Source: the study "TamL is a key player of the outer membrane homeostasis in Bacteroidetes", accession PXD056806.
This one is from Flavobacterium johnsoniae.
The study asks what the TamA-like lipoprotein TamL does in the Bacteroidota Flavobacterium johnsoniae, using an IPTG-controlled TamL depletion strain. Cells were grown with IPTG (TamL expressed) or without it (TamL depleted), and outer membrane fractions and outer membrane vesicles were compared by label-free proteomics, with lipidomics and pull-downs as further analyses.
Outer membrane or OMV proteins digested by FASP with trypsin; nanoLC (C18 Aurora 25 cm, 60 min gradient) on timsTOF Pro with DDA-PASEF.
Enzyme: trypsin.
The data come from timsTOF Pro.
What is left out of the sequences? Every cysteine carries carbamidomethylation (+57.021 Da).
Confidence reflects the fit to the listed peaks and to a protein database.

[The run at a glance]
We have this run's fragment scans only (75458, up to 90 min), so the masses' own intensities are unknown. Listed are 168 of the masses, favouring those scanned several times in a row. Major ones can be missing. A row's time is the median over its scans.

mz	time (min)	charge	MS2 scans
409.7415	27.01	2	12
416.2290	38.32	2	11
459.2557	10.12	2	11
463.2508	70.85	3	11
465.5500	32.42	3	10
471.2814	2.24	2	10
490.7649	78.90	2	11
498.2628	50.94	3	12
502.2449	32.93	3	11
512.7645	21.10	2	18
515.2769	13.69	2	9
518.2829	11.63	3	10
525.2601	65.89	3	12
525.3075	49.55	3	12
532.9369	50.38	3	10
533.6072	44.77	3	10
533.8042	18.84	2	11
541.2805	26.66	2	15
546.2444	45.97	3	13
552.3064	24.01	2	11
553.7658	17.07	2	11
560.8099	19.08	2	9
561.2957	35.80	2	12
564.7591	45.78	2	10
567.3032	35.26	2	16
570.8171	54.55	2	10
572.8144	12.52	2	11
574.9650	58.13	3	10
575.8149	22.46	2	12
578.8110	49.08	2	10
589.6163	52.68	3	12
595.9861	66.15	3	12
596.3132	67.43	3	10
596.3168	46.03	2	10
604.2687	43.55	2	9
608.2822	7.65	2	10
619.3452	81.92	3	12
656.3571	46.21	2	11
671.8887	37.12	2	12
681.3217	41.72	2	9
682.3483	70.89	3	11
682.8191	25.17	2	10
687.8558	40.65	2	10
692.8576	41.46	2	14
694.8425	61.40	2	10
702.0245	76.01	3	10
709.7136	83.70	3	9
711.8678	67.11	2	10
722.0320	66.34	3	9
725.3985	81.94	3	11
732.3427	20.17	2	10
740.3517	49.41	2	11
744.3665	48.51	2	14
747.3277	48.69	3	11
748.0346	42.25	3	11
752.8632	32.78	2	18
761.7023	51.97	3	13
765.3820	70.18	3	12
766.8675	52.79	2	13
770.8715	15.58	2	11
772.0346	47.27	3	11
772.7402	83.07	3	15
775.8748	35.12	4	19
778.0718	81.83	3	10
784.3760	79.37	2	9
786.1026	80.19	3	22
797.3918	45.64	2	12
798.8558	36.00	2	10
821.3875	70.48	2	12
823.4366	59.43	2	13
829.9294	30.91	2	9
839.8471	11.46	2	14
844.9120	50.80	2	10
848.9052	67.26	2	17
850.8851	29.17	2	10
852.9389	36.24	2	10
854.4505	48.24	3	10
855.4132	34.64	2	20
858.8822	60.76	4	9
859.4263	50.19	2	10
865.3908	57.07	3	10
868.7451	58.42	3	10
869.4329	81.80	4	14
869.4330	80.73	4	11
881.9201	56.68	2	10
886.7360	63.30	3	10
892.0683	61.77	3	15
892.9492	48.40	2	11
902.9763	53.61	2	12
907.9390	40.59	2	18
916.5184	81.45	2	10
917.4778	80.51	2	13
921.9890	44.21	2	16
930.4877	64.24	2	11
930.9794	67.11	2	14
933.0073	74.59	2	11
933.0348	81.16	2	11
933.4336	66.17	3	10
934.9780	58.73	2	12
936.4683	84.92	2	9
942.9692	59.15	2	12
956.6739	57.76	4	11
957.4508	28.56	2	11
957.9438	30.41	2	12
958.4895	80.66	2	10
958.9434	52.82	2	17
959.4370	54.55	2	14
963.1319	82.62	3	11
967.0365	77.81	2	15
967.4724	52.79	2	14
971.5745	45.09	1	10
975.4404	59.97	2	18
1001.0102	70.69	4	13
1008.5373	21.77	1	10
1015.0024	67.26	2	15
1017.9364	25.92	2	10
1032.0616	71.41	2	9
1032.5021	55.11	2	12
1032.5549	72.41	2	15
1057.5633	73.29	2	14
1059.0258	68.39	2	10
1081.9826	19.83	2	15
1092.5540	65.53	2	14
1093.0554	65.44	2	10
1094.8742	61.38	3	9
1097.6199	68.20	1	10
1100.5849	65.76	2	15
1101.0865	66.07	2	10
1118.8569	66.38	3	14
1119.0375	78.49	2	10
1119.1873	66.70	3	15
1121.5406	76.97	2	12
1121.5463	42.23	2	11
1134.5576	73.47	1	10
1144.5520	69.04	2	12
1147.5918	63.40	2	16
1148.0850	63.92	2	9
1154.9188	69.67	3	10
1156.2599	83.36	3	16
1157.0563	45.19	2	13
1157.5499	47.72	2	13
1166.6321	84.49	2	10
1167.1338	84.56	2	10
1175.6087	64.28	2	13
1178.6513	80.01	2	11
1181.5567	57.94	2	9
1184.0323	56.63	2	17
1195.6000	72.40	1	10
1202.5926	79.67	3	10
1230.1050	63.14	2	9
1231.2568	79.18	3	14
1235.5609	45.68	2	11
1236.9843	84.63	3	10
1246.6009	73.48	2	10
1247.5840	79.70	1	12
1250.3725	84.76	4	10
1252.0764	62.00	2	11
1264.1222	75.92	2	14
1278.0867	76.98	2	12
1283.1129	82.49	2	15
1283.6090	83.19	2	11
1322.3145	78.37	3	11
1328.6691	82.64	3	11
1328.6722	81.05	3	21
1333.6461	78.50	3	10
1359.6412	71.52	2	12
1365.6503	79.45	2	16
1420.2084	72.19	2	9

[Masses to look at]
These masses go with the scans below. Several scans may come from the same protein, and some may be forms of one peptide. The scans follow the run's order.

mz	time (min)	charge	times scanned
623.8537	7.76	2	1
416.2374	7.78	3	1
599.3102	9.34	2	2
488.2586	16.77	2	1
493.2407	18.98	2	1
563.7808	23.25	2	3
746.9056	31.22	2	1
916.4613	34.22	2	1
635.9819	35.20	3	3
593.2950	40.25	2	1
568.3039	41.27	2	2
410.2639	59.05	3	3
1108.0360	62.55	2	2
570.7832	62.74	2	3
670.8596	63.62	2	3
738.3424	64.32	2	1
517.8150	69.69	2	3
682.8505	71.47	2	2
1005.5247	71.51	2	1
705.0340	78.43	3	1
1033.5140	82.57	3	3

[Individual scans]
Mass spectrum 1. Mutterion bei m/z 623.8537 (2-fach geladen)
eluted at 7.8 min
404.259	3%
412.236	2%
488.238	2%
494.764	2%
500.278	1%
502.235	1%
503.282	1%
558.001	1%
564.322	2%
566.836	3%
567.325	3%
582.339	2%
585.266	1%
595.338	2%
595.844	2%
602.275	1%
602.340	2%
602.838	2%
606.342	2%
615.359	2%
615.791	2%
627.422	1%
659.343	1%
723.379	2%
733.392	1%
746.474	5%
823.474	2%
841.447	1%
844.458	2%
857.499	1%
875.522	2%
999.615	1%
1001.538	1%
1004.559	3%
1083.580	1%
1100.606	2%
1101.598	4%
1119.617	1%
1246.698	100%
What each peak is:
y7: 746.474
y8 +E: 875.522
y9 +E: 1004.559
y10++ +K: 566.836
y11++ +G: 595.338
b6: 602.275
b10: 1001.538
b11 +V: 1100.606
y6-H2O: 627.422
y8-H2O: 857.499
b11-NH3: 1083.580
prec: 1246.698
y11++ isotope: 595.844
Proposed peptide: GGKEETIKGTVK
Probability: 90%
Competing matches: -

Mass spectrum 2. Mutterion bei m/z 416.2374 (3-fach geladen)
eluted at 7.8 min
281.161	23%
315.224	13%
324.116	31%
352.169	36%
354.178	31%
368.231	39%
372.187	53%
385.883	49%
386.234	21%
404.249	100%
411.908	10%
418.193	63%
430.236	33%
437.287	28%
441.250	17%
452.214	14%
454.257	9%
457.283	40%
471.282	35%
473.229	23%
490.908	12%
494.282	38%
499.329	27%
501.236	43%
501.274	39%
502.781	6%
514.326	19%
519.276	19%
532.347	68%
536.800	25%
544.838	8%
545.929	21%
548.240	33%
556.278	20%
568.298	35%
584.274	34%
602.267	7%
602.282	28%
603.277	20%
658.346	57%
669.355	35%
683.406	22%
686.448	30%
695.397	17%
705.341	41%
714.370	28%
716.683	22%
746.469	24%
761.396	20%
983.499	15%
What each peak is:
y4: 404.249
y5 +K: 532.347
y7 +TI: 746.469
y9++ +EE: 502.781
b4: 372.187
b5 +E: 501.236
b6 +T: 602.282
b10++: 501.274
y4-H2O: 386.234
y5-H2O: 514.326
b4-H2O: 354.178
b6-H2O: 584.274
b10-H2O: 983.499
Proposed peptide: GGKEETIKGTVK
Probability: 99%
Competing matches: -

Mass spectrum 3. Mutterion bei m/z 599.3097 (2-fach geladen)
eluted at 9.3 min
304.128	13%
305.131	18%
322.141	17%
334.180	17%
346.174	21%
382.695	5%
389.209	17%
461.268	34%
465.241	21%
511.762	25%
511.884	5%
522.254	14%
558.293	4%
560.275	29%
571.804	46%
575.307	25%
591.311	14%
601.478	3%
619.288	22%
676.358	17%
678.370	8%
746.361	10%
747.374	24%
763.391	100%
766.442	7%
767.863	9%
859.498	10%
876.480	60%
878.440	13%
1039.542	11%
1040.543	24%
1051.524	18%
What each peak is:
y4: 461.268
y5 +N: 575.307
y6 +T: 676.358
y7 +S: 763.391
y8 +L: 876.480
y9 +Y: 1039.542
b3 +GTY: 322.141
b5 +LS: 522.254
b10: 1051.524
y5-NH3: 558.293
y7-NH3: 746.361
y9-NH3++: 511.762
b3-H2O: 304.128
Proposed peptide: GTYLSTNKGEK
Probability: 99%
Competing matches: -

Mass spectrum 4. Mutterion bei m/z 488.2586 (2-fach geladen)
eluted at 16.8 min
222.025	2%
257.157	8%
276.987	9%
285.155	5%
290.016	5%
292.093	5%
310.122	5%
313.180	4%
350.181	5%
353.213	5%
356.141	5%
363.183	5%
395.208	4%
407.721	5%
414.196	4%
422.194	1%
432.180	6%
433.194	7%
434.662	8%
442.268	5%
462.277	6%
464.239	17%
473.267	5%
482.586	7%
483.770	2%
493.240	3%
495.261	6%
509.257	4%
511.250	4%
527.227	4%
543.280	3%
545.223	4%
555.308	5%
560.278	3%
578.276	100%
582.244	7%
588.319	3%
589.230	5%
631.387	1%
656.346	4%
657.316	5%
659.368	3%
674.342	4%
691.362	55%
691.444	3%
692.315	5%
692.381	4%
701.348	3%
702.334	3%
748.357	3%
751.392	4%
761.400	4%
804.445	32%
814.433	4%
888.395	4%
What each peak is:
y3 +TDK: 363.183
y4 +T: 464.239
y5 +N: 578.276
y6 +I: 691.362
y7 +I: 804.445
b3 +GNI: 285.155
y6-NH3: 674.342
b5-NH3: 495.261
a3: 257.157
int IINT: 442.268
Proposed peptide: GNIINTTDK
Probability: 99%
Competing matches: -

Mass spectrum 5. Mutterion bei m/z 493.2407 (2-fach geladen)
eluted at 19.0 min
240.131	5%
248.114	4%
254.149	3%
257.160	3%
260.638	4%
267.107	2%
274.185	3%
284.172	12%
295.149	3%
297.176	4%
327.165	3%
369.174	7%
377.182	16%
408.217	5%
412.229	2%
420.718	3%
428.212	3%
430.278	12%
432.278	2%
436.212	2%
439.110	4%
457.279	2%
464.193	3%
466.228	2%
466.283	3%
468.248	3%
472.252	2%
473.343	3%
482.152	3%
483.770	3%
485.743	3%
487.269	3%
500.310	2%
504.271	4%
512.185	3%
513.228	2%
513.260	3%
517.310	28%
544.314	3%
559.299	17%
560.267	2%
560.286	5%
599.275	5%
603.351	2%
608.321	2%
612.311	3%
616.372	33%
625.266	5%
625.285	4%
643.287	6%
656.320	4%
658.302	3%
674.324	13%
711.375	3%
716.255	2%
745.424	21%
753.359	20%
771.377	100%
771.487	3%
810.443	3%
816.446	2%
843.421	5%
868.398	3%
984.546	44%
What each peak is:
y2 +HK: 284.172
y3 +Q: 412.229
y4 +F: 559.299
y5 +D: 674.324
y6 +P: 771.377
y5-H2O: 656.320
y6-H2O: 753.359
Proposed peptide: DVPDFQHK
Probability: 99%
Competing matches: -

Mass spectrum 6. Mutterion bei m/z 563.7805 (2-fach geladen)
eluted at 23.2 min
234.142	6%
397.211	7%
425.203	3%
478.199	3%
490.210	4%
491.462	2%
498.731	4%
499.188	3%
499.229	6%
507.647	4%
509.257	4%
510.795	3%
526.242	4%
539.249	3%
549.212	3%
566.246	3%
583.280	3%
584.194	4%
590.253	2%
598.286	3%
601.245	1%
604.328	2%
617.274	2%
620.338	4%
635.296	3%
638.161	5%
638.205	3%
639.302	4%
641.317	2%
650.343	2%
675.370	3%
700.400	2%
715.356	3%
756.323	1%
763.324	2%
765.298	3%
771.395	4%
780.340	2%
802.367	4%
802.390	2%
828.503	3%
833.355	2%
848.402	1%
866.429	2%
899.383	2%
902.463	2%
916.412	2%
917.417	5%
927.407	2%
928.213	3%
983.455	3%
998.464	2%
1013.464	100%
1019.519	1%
What each peak is:
y2 +SK: 234.142
y3 +Y: 397.211
y5 +NQ: 639.302
y6 +Y: 802.367
y7 +N: 916.412
y8 +P: 1013.464
y7-NH3: 899.383
y8-NH3++: 498.731
Proposed peptide: IPNYNQYSK
Probability: 99%
Competing matches: -

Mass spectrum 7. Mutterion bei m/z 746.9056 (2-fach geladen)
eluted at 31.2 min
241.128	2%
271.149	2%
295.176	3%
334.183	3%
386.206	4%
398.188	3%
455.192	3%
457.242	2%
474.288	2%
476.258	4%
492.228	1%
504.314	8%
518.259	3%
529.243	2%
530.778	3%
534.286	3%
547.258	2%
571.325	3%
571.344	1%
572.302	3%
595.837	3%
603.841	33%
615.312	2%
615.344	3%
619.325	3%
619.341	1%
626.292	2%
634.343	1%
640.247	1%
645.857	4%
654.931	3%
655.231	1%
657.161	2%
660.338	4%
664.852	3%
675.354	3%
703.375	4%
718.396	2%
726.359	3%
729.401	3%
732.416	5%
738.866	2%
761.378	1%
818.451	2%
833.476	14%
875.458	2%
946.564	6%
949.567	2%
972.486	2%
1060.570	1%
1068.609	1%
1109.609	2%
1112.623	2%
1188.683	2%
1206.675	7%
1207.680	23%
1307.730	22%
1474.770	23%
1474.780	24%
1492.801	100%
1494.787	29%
What each peak is:
y4: 504.314
y5 +D: 619.341
y6 +I: 732.416
y7 +T: 833.476
y8 +I: 946.564
y9 +Y: 1109.609
y10 +P: 1206.675
y10++: 603.841
y11 +T: 1307.730
y12++ +Q: 718.396
b5: 547.258
b6 +I: 660.338
b7 +T: 761.378
y10-H2O: 1188.683
y11-NH3++: 645.857
b5-H2O: 529.243
b9-NH3: 972.486
b12-H2O++: 664.852
prec: 1492.801
Proposed peptide: GQTPYITIDKQTK
Probability: 99%
Competing matches: -

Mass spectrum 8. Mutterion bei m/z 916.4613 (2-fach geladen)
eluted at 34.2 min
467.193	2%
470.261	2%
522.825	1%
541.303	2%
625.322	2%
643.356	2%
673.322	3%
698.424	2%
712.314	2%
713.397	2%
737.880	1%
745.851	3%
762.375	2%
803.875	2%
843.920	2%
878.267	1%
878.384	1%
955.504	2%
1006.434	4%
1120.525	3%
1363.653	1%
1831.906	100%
What each peak is:
y6: 762.375
y8 +ED: 1006.434
y13++: 745.851
b4: 470.261
b5 +A: 541.303
b7 +TA: 713.397
b9 +IE: 955.504
y12-NH3++: 673.322
b6-NH3: 625.322
prec: 1831.906
Proposed peptide: LIDQATAIEDDETRNK
Probability: 90%
Competing matches: -

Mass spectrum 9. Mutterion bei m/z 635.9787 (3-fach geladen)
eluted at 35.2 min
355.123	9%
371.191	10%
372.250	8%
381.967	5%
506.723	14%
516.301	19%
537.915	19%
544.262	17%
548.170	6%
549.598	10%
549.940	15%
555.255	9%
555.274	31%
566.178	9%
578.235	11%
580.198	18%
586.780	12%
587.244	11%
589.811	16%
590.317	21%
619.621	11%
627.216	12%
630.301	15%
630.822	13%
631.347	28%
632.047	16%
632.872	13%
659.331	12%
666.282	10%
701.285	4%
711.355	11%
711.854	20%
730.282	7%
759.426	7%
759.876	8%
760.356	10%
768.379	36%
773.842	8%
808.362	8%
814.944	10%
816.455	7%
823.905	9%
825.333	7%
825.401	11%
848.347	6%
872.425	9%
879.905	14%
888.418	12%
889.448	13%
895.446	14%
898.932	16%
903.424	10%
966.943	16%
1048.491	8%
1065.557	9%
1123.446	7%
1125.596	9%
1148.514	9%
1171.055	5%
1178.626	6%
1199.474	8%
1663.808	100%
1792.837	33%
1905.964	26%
What each peak is:
y5: 631.347
y6 +K: 759.426
y7 +G: 816.455
y11: 1178.626
y11++: 589.811
y13++ +NE: 711.355
y14++ +N: 768.379
y15 +Q: 1663.808
y15+++: 555.274
y16 +E: 1792.837
b3 +IEQ: 371.191
y14-NH3++: 759.876
y15-NH3++: 823.905
y16-NH3++: 888.418
b8-NH3: 825.333
b15-NH3++: 808.362
prec-NH3+++: 630.301
y11++ isotope: 590.317
y13++ isotope: 711.854
Proposed peptide: IEQNNEGGFTGKDIEVR
Probability: 99%
Competing matches: -

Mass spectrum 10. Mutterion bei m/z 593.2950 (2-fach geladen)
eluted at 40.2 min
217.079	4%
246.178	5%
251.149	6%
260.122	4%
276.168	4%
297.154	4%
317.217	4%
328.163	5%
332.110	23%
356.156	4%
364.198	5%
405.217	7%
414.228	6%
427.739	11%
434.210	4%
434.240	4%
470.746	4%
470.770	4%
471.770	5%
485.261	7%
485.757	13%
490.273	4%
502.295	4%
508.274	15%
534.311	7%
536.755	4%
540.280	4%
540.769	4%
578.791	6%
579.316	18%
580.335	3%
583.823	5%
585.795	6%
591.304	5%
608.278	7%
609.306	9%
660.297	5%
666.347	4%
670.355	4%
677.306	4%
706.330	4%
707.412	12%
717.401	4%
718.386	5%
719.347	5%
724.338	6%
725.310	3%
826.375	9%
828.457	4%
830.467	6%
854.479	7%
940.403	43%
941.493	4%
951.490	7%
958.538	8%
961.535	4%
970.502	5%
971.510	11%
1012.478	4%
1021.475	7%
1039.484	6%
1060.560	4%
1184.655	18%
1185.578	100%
What each peak is:
y2 +VK: 246.178
y4 +FD: 508.274
y5 +A: 579.316
y6 +K: 707.412
y7 +F: 854.479
y7++: 427.739
y8++ +D: 485.261
b2 +SE: 217.079
b3 +D: 332.110
b8: 940.403
b9 +V: 1039.484
y4-H2O: 490.273
y8-H2O: 951.490
y9-H2O++: 540.769
b6-H2O: 660.297
b9-H2O: 1021.475
prec: 1185.578
Proposed peptide: SEDFKAFDVK
Probability: 99%
Competing matches: -

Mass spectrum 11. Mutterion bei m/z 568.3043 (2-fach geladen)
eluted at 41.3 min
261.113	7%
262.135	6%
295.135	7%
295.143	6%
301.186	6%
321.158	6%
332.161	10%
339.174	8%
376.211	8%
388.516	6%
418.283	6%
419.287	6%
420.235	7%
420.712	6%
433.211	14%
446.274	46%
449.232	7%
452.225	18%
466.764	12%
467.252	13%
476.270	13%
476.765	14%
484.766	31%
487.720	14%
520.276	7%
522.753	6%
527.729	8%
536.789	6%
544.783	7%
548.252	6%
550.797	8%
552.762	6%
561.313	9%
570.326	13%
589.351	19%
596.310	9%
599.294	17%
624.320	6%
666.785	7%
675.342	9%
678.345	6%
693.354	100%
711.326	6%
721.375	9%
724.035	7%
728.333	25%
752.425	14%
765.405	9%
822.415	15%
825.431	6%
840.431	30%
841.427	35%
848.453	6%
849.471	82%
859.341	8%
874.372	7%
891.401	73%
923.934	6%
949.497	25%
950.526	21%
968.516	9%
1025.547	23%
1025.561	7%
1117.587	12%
Against scan 7, this peptide measures about 357.20 Da lighter. Shifted by that mass: that scan's y5 to 262.135 (y2 here), y7 to 476.270 (y4 here), y8 to 589.351 (y5 here), y10 to 849.471 (y7 here), y11 to 950.526 (y8 here).
What each peak is:
y2 +DK: 262.135
y4 +TI: 476.270
y5 +I: 589.351
y6 +Y: 752.425
y7 +P: 849.471
y8 +T: 950.526
y8-H2O++: 466.764
y8-NH3++: 467.252
Proposed peptide: GQTPYITIDK
Probability: 99%
Competing matches: -
Probably mixed in: VM(+15.99)YEFYNR, charge 2, m/z 569.26; its peaks: y3 452.225, y4 599.294, y5 728.333, y6 891.401

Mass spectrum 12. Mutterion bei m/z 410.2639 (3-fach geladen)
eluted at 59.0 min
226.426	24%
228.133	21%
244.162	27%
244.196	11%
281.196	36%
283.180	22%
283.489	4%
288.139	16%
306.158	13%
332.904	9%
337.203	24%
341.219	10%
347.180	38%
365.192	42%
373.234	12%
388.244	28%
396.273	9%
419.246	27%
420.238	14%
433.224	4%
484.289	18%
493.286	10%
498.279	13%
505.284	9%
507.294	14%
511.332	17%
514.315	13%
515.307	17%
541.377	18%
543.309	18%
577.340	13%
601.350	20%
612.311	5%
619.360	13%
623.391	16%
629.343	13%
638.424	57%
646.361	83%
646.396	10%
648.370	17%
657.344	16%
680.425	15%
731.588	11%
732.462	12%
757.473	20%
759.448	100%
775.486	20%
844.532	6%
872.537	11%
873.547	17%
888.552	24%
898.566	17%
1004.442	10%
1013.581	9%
What each peak is:
y2 +PK: 244.162
y5 +ALL: 541.377
y6 +P: 638.424
y7 +H: 775.486
y7++: 388.244
y8 +I: 888.552
b3 +IIN: 341.219
b7: 759.448
b8 +L: 872.537
y9-NH3++: 493.286
int HPA: 306.158
int NIH: 365.192
Proposed peptide: IINIHPALLPK
Probability: 99%
Competing matches: -

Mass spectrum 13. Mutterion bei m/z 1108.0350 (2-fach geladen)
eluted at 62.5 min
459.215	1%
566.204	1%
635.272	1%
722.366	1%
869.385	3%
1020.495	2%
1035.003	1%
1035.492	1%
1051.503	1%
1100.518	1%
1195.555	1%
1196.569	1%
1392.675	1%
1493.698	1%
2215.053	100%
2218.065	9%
What each peak is:
y6: 722.366
y10: 1195.555
y18++: 1051.503
b4: 459.215
b9: 1020.495
b13: 1493.698
b15++ +DE: 869.385
b10-NH3: 1100.518
prec: 2215.053
y10 isotope: 1196.569
Proposed peptide: LSEEYGVNKPFNDDELFAK
Probability: 90%
Competing matches: -

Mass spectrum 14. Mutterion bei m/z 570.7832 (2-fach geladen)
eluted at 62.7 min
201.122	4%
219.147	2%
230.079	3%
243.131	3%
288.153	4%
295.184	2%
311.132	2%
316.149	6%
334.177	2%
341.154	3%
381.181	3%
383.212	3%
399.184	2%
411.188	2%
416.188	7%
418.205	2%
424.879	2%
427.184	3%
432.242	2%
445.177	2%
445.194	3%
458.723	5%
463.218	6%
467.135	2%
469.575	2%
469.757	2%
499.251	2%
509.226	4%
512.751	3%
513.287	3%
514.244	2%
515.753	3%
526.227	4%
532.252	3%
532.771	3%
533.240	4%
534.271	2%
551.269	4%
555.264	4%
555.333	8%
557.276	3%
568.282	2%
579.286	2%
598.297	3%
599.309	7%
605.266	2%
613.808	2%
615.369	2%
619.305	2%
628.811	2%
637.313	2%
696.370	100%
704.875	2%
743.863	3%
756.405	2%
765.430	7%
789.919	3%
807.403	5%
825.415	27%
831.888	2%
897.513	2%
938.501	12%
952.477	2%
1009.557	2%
What each peak is:
y5: 599.309
y6 +P: 696.370
y7 +E: 825.415
y8 +I: 938.501
y8++: 469.757
b3 +SDI: 316.149
b4 +E: 445.194
y7-H2O: 807.403
b4-H2O: 427.184
a3: 288.153
Proposed peptide: SDIEPSAFFK
Probability: 90%
Competing matches: -

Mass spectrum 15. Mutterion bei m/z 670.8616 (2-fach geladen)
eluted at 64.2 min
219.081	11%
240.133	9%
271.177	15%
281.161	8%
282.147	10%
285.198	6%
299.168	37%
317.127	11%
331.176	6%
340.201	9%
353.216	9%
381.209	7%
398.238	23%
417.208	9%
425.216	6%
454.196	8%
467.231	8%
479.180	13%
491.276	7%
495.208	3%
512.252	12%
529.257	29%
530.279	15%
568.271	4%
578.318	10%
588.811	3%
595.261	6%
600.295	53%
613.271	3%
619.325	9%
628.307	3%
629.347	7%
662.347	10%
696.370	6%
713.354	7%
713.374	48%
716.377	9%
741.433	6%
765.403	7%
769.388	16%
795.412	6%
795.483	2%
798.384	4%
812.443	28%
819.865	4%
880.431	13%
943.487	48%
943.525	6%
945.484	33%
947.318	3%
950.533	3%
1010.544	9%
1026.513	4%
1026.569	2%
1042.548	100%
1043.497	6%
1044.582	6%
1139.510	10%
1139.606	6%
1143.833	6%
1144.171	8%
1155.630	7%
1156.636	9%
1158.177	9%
What each peak is:
y4: 529.257
y5 +A: 600.295
y6 +I: 713.374
y7 +V: 812.443
y8 +M: 943.487
y9 +V: 1042.548
y10 +L: 1155.630
y10++: 578.318
b3 +NAL: 299.168
b4 +V: 398.238
b7 +MVI: 741.433
y7-NH3: 795.412
b3-H2O: 281.161
b3-NH3: 282.147
b4-NH3: 381.209
b5-NH3: 512.252
b11-H2O++: 588.811
a3: 271.177
prec-NH3++: 662.347
y10 isotope: 1156.636
Proposed peptide: NALVMVIANHMK
Probability: 99%
Competing matches: -

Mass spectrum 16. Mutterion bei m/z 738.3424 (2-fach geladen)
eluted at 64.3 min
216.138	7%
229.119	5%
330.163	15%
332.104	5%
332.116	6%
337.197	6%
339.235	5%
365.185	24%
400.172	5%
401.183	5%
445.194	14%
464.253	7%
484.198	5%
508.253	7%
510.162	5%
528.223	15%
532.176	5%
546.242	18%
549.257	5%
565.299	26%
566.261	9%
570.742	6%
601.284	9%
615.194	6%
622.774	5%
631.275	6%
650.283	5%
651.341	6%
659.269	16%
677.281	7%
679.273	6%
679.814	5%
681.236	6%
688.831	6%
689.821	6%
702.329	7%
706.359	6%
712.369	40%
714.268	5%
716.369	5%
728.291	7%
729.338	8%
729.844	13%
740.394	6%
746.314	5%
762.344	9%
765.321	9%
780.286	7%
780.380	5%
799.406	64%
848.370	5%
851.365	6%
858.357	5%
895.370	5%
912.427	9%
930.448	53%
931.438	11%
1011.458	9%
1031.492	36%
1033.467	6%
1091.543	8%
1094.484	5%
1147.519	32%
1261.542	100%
What each peak is:
y3 +MSK: 365.185
y4 +V: 464.253
y5 +T: 565.299
y6 +F: 712.369
y7 +S: 799.406
y8 +M: 930.448
y9 +T: 1031.492
y11 +DD: 1261.542
y11++: 631.275
b3 +TLD: 330.163
b4 +D: 445.194
b5 +T: 546.242
b6 +M: 677.281
y2-H2O: 216.138
y8-H2O: 912.427
b5-H2O: 528.223
b6-H2O: 659.269
prec-H2O++: 729.338
int LD: 229.119
prec-H2O++ isotope: 729.844
Proposed peptide: TLDDTMSFTVMSK
Probability: 99%
Competing matches: -

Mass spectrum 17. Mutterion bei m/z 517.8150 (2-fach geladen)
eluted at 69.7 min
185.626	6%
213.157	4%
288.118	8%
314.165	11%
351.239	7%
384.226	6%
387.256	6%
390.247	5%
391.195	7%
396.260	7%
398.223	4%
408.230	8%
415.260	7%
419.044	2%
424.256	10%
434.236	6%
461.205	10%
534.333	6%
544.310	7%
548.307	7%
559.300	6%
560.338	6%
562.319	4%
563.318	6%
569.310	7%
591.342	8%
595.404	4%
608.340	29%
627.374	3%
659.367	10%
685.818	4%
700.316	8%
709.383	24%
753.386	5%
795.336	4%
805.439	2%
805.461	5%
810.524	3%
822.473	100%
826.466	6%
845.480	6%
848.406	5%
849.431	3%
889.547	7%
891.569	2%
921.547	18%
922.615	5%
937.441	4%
What each peak is:
y3 +FNK: 408.230
y5 +SL: 608.340
y6 +T: 709.383
y7 +I: 822.473
y8 +V: 921.547
b2 +IV: 213.157
y3-NH3: 391.195
y7-NH3: 805.439
Proposed peptide: IVITSLFNK
Probability: 99%
Competing matches: -

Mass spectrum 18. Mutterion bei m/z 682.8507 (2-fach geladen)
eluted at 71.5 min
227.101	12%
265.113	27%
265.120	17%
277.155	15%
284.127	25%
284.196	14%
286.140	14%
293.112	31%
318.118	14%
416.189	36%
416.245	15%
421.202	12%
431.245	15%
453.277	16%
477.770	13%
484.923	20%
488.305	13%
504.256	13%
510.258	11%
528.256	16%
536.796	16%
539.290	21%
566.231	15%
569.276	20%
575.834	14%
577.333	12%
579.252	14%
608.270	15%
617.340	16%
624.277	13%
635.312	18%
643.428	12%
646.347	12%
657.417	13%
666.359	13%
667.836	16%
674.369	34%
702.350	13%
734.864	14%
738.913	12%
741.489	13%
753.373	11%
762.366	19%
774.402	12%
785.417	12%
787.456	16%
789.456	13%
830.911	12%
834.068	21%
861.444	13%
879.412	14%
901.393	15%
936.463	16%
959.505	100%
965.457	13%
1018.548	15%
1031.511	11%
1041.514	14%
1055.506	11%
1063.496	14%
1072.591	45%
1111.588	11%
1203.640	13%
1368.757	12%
What each peak is:
y5: 617.340
y6 +G: 674.369
y7 +I: 787.456
y9 +GD: 959.505
y10 +I: 1072.591
y10++: 536.796
b2 +YE: 293.112
b8: 861.444
a2: 265.120
int IGI: 284.196
int IGD: 286.140
Proposed peptide: YEIGDIGILDEK
Probability: 99%
Competing matches: -

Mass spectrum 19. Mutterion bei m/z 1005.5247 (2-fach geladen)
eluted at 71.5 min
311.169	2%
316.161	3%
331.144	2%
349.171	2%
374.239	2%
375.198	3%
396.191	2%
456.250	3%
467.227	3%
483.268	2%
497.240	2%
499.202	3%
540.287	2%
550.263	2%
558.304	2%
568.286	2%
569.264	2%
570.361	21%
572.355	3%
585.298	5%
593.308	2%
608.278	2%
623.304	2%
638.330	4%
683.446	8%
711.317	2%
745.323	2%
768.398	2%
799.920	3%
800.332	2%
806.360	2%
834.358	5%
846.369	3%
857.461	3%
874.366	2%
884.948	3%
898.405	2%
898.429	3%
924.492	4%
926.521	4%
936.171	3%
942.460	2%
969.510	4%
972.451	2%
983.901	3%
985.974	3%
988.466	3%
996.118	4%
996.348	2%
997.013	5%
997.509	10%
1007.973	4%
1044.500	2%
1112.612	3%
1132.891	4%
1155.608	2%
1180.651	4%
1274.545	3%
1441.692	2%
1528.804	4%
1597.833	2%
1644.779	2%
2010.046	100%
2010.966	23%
What each peak is:
y3 +LNK: 374.239
y5 +PV: 570.361
y6 +L: 683.446
y8 +EN: 926.521
y9 +W: 1112.612
y14: 1597.833
y16++ +GN: 884.948
b7: 585.298
b10 +AQN: 898.429
b5-NH3: 396.191
b6-NH3: 467.227
b8-H2O: 638.330
prec-NH3++: 997.013
prec: 2010.046
prec-NH3++ isotope: 997.509
Proposed peptide: GLAGNATAQNWENLPVLNK
Probability: 90%
Competing matches: -

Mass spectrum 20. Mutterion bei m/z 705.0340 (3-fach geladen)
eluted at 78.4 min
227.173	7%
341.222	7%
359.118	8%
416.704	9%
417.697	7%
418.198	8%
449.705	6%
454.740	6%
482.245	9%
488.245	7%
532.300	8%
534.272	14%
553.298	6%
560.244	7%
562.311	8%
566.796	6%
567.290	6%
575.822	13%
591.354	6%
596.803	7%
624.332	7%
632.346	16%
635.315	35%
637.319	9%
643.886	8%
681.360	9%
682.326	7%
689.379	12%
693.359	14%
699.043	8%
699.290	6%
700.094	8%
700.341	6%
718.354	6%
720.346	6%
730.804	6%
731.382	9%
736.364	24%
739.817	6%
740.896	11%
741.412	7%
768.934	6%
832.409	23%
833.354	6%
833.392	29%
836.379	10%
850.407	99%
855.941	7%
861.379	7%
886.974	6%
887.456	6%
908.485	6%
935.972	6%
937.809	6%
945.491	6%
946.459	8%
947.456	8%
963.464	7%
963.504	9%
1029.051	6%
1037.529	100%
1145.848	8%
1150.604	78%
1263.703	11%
What each peak is:
y4: 534.272
y5 +T: 635.315
y6 +T: 736.364
y7 +N: 850.407
y8 +L: 963.504
y8++: 482.245
y12++: 718.354
b3 +INL: 341.222
b5 +LH: 591.354
b8 +STE: 908.485
b8++: 454.740
b9 +E: 1037.529
b10 +L: 1150.604
b11 +L: 1263.703
b11++: 632.346
b12++ +N: 689.379
y7-H2O: 832.409
y7-NH3: 833.392
y7-H2O++: 416.704
y8-H2O: 945.491
y8-NH3: 946.459
b10-H2O++: 566.796
b10-NH3++: 567.290
b13-NH3++: 731.382
prec-H2O+++: 699.043
y8-NH3 isotope: 947.456
Proposed peptide: INLLHSTEELLNTTDLMR
Probability: 99%
Competing matches: -

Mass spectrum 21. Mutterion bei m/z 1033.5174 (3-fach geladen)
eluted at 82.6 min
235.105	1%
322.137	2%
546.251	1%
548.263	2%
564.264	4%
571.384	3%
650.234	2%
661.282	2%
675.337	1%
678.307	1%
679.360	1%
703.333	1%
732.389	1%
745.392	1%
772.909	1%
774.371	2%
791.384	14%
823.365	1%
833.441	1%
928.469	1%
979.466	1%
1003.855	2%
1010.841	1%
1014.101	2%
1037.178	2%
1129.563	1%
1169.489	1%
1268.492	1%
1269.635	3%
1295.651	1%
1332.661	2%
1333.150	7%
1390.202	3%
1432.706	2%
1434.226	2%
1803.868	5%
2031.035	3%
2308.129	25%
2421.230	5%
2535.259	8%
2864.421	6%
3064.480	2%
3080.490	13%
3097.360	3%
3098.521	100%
What each peak is:
y5: 571.384
y11++: 679.360
y15: 1803.868
y19: 2308.129
y20 +I: 2421.230
y21 +N: 2535.259
y22++ +E: 1332.661
y24 +SL: 2864.421
y24++: 1432.706
b2 +AY: 235.105
b3 +S: 322.137
b5 +LE: 564.264
b6 +N: 678.307
b7 +I: 791.384
b11: 1295.651
b5-H2O: 546.251
b6-NH3: 661.282
b7-NH3: 774.371
prec: 3098.521
Proposed peptide: AYSLENIYDLITESENWKENDPITLK
Probability: 90%
Competing matches: -

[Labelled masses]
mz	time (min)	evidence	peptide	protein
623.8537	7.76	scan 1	GGKEETIKGTVK	Peptidase family M61 domain protein (A5FHC7)
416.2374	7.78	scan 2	GGKEETIKGTVK	Peptidase family M61 domain protein (A5FHC7)
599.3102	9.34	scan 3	GTYLSTNKGEK	Uncharacterized protein (A5FJV6)
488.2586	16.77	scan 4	GNIINTTDK	DUF4249 domain-containing protein (A0A1M5PXD9)
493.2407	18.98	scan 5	DVPDFQHK	DUF4290 domain-containing protein (A0A1M5KLC8)
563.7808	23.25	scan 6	IPNYNQYSK	Predicted amidohydrolase (A0A1M5R9G8)
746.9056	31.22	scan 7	GQTPYITIDKQTK	Peptidase family M61 domain protein (A5FHC7)
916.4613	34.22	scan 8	LIDQATAIEDDETRNK	DUF4290 domain-containing protein (A0A1M5KLC8)
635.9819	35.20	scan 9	IEQNNEGGFTGKDIEVR	DUF4249 domain-containing protein (A0A1M5PXD9)
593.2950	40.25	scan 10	SEDFKAFDVK	Peptidase family M61 domain protein (A5FHC7)
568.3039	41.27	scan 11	GQTPYITIDK	Peptidase family M61 domain protein (A5FHC7)
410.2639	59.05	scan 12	IINIHPALLPK	purN
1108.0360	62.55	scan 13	LSEEYGVNKPFNDDELFAK	Peptidase family M61 domain protein (A5FHC7)
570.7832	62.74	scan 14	SDIEPSAFFK	Peptidase family M61 domain protein (A5FHC7)
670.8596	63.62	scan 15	NALVMVIANHMK	DUF4290 domain-containing protein (A0A1M5KLC8)
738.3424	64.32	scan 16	TLDDTMSFTVMSK	Peptidase family M61 domain protein (A5FHC7)
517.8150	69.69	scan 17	IVITSLFNK	Coenzyme F390 synthetase-like protein (A5FL48)
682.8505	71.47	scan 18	YEIGDIGILDEK	Coenzyme F390 synthetase-like protein (A5FL48)
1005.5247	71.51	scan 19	GLAGNATAQNWENLPVLNK	Coenzyme F390 synthetase-like protein (A5FL48)
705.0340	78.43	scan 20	INLLHSTEELLNTTDLMR	DUF4290 domain-containing protein (A0A1M5KLC8)
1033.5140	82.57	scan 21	AYSLENIYDLITESENWKENDPITLK	Peptidase family M61 domain protein (A5FHC7)

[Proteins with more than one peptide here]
- Scans 1, 2, 7, 10, 11, 13, 14, 16 and 21: 8 peptides of Peptidase family M61 domain protein (Fjoh_2360, A5FHC7). These scans cover residues 78-87, 382-394, 440-458, 507-519, 525-534, 551-576 and 580-591 of its 617 residues.
- Scans 4 and 9: 2 peptides of DUF4249 domain-containing protein (SAMN05444388_10681, A0A1M5PXD9). These scans cover residues 134-150 and 244-252 of its 273 residues.
- Scans 5, 8, 15 and 20: 4 peptides of DUF4290 domain-containing protein (SAMN05444388_103114, A0A1M5KLC8). These scans cover residues 38-53, 71-78, 145-156 and 184-201 of its 238 residues.
- Scans 17, 18 and 19: 3 peptides of Coenzyme F390 synthetase-like protein (Fjoh_1040, A5FL48). These scans cover residues 58-76, 296-304 and 311-322 of its 436 residues.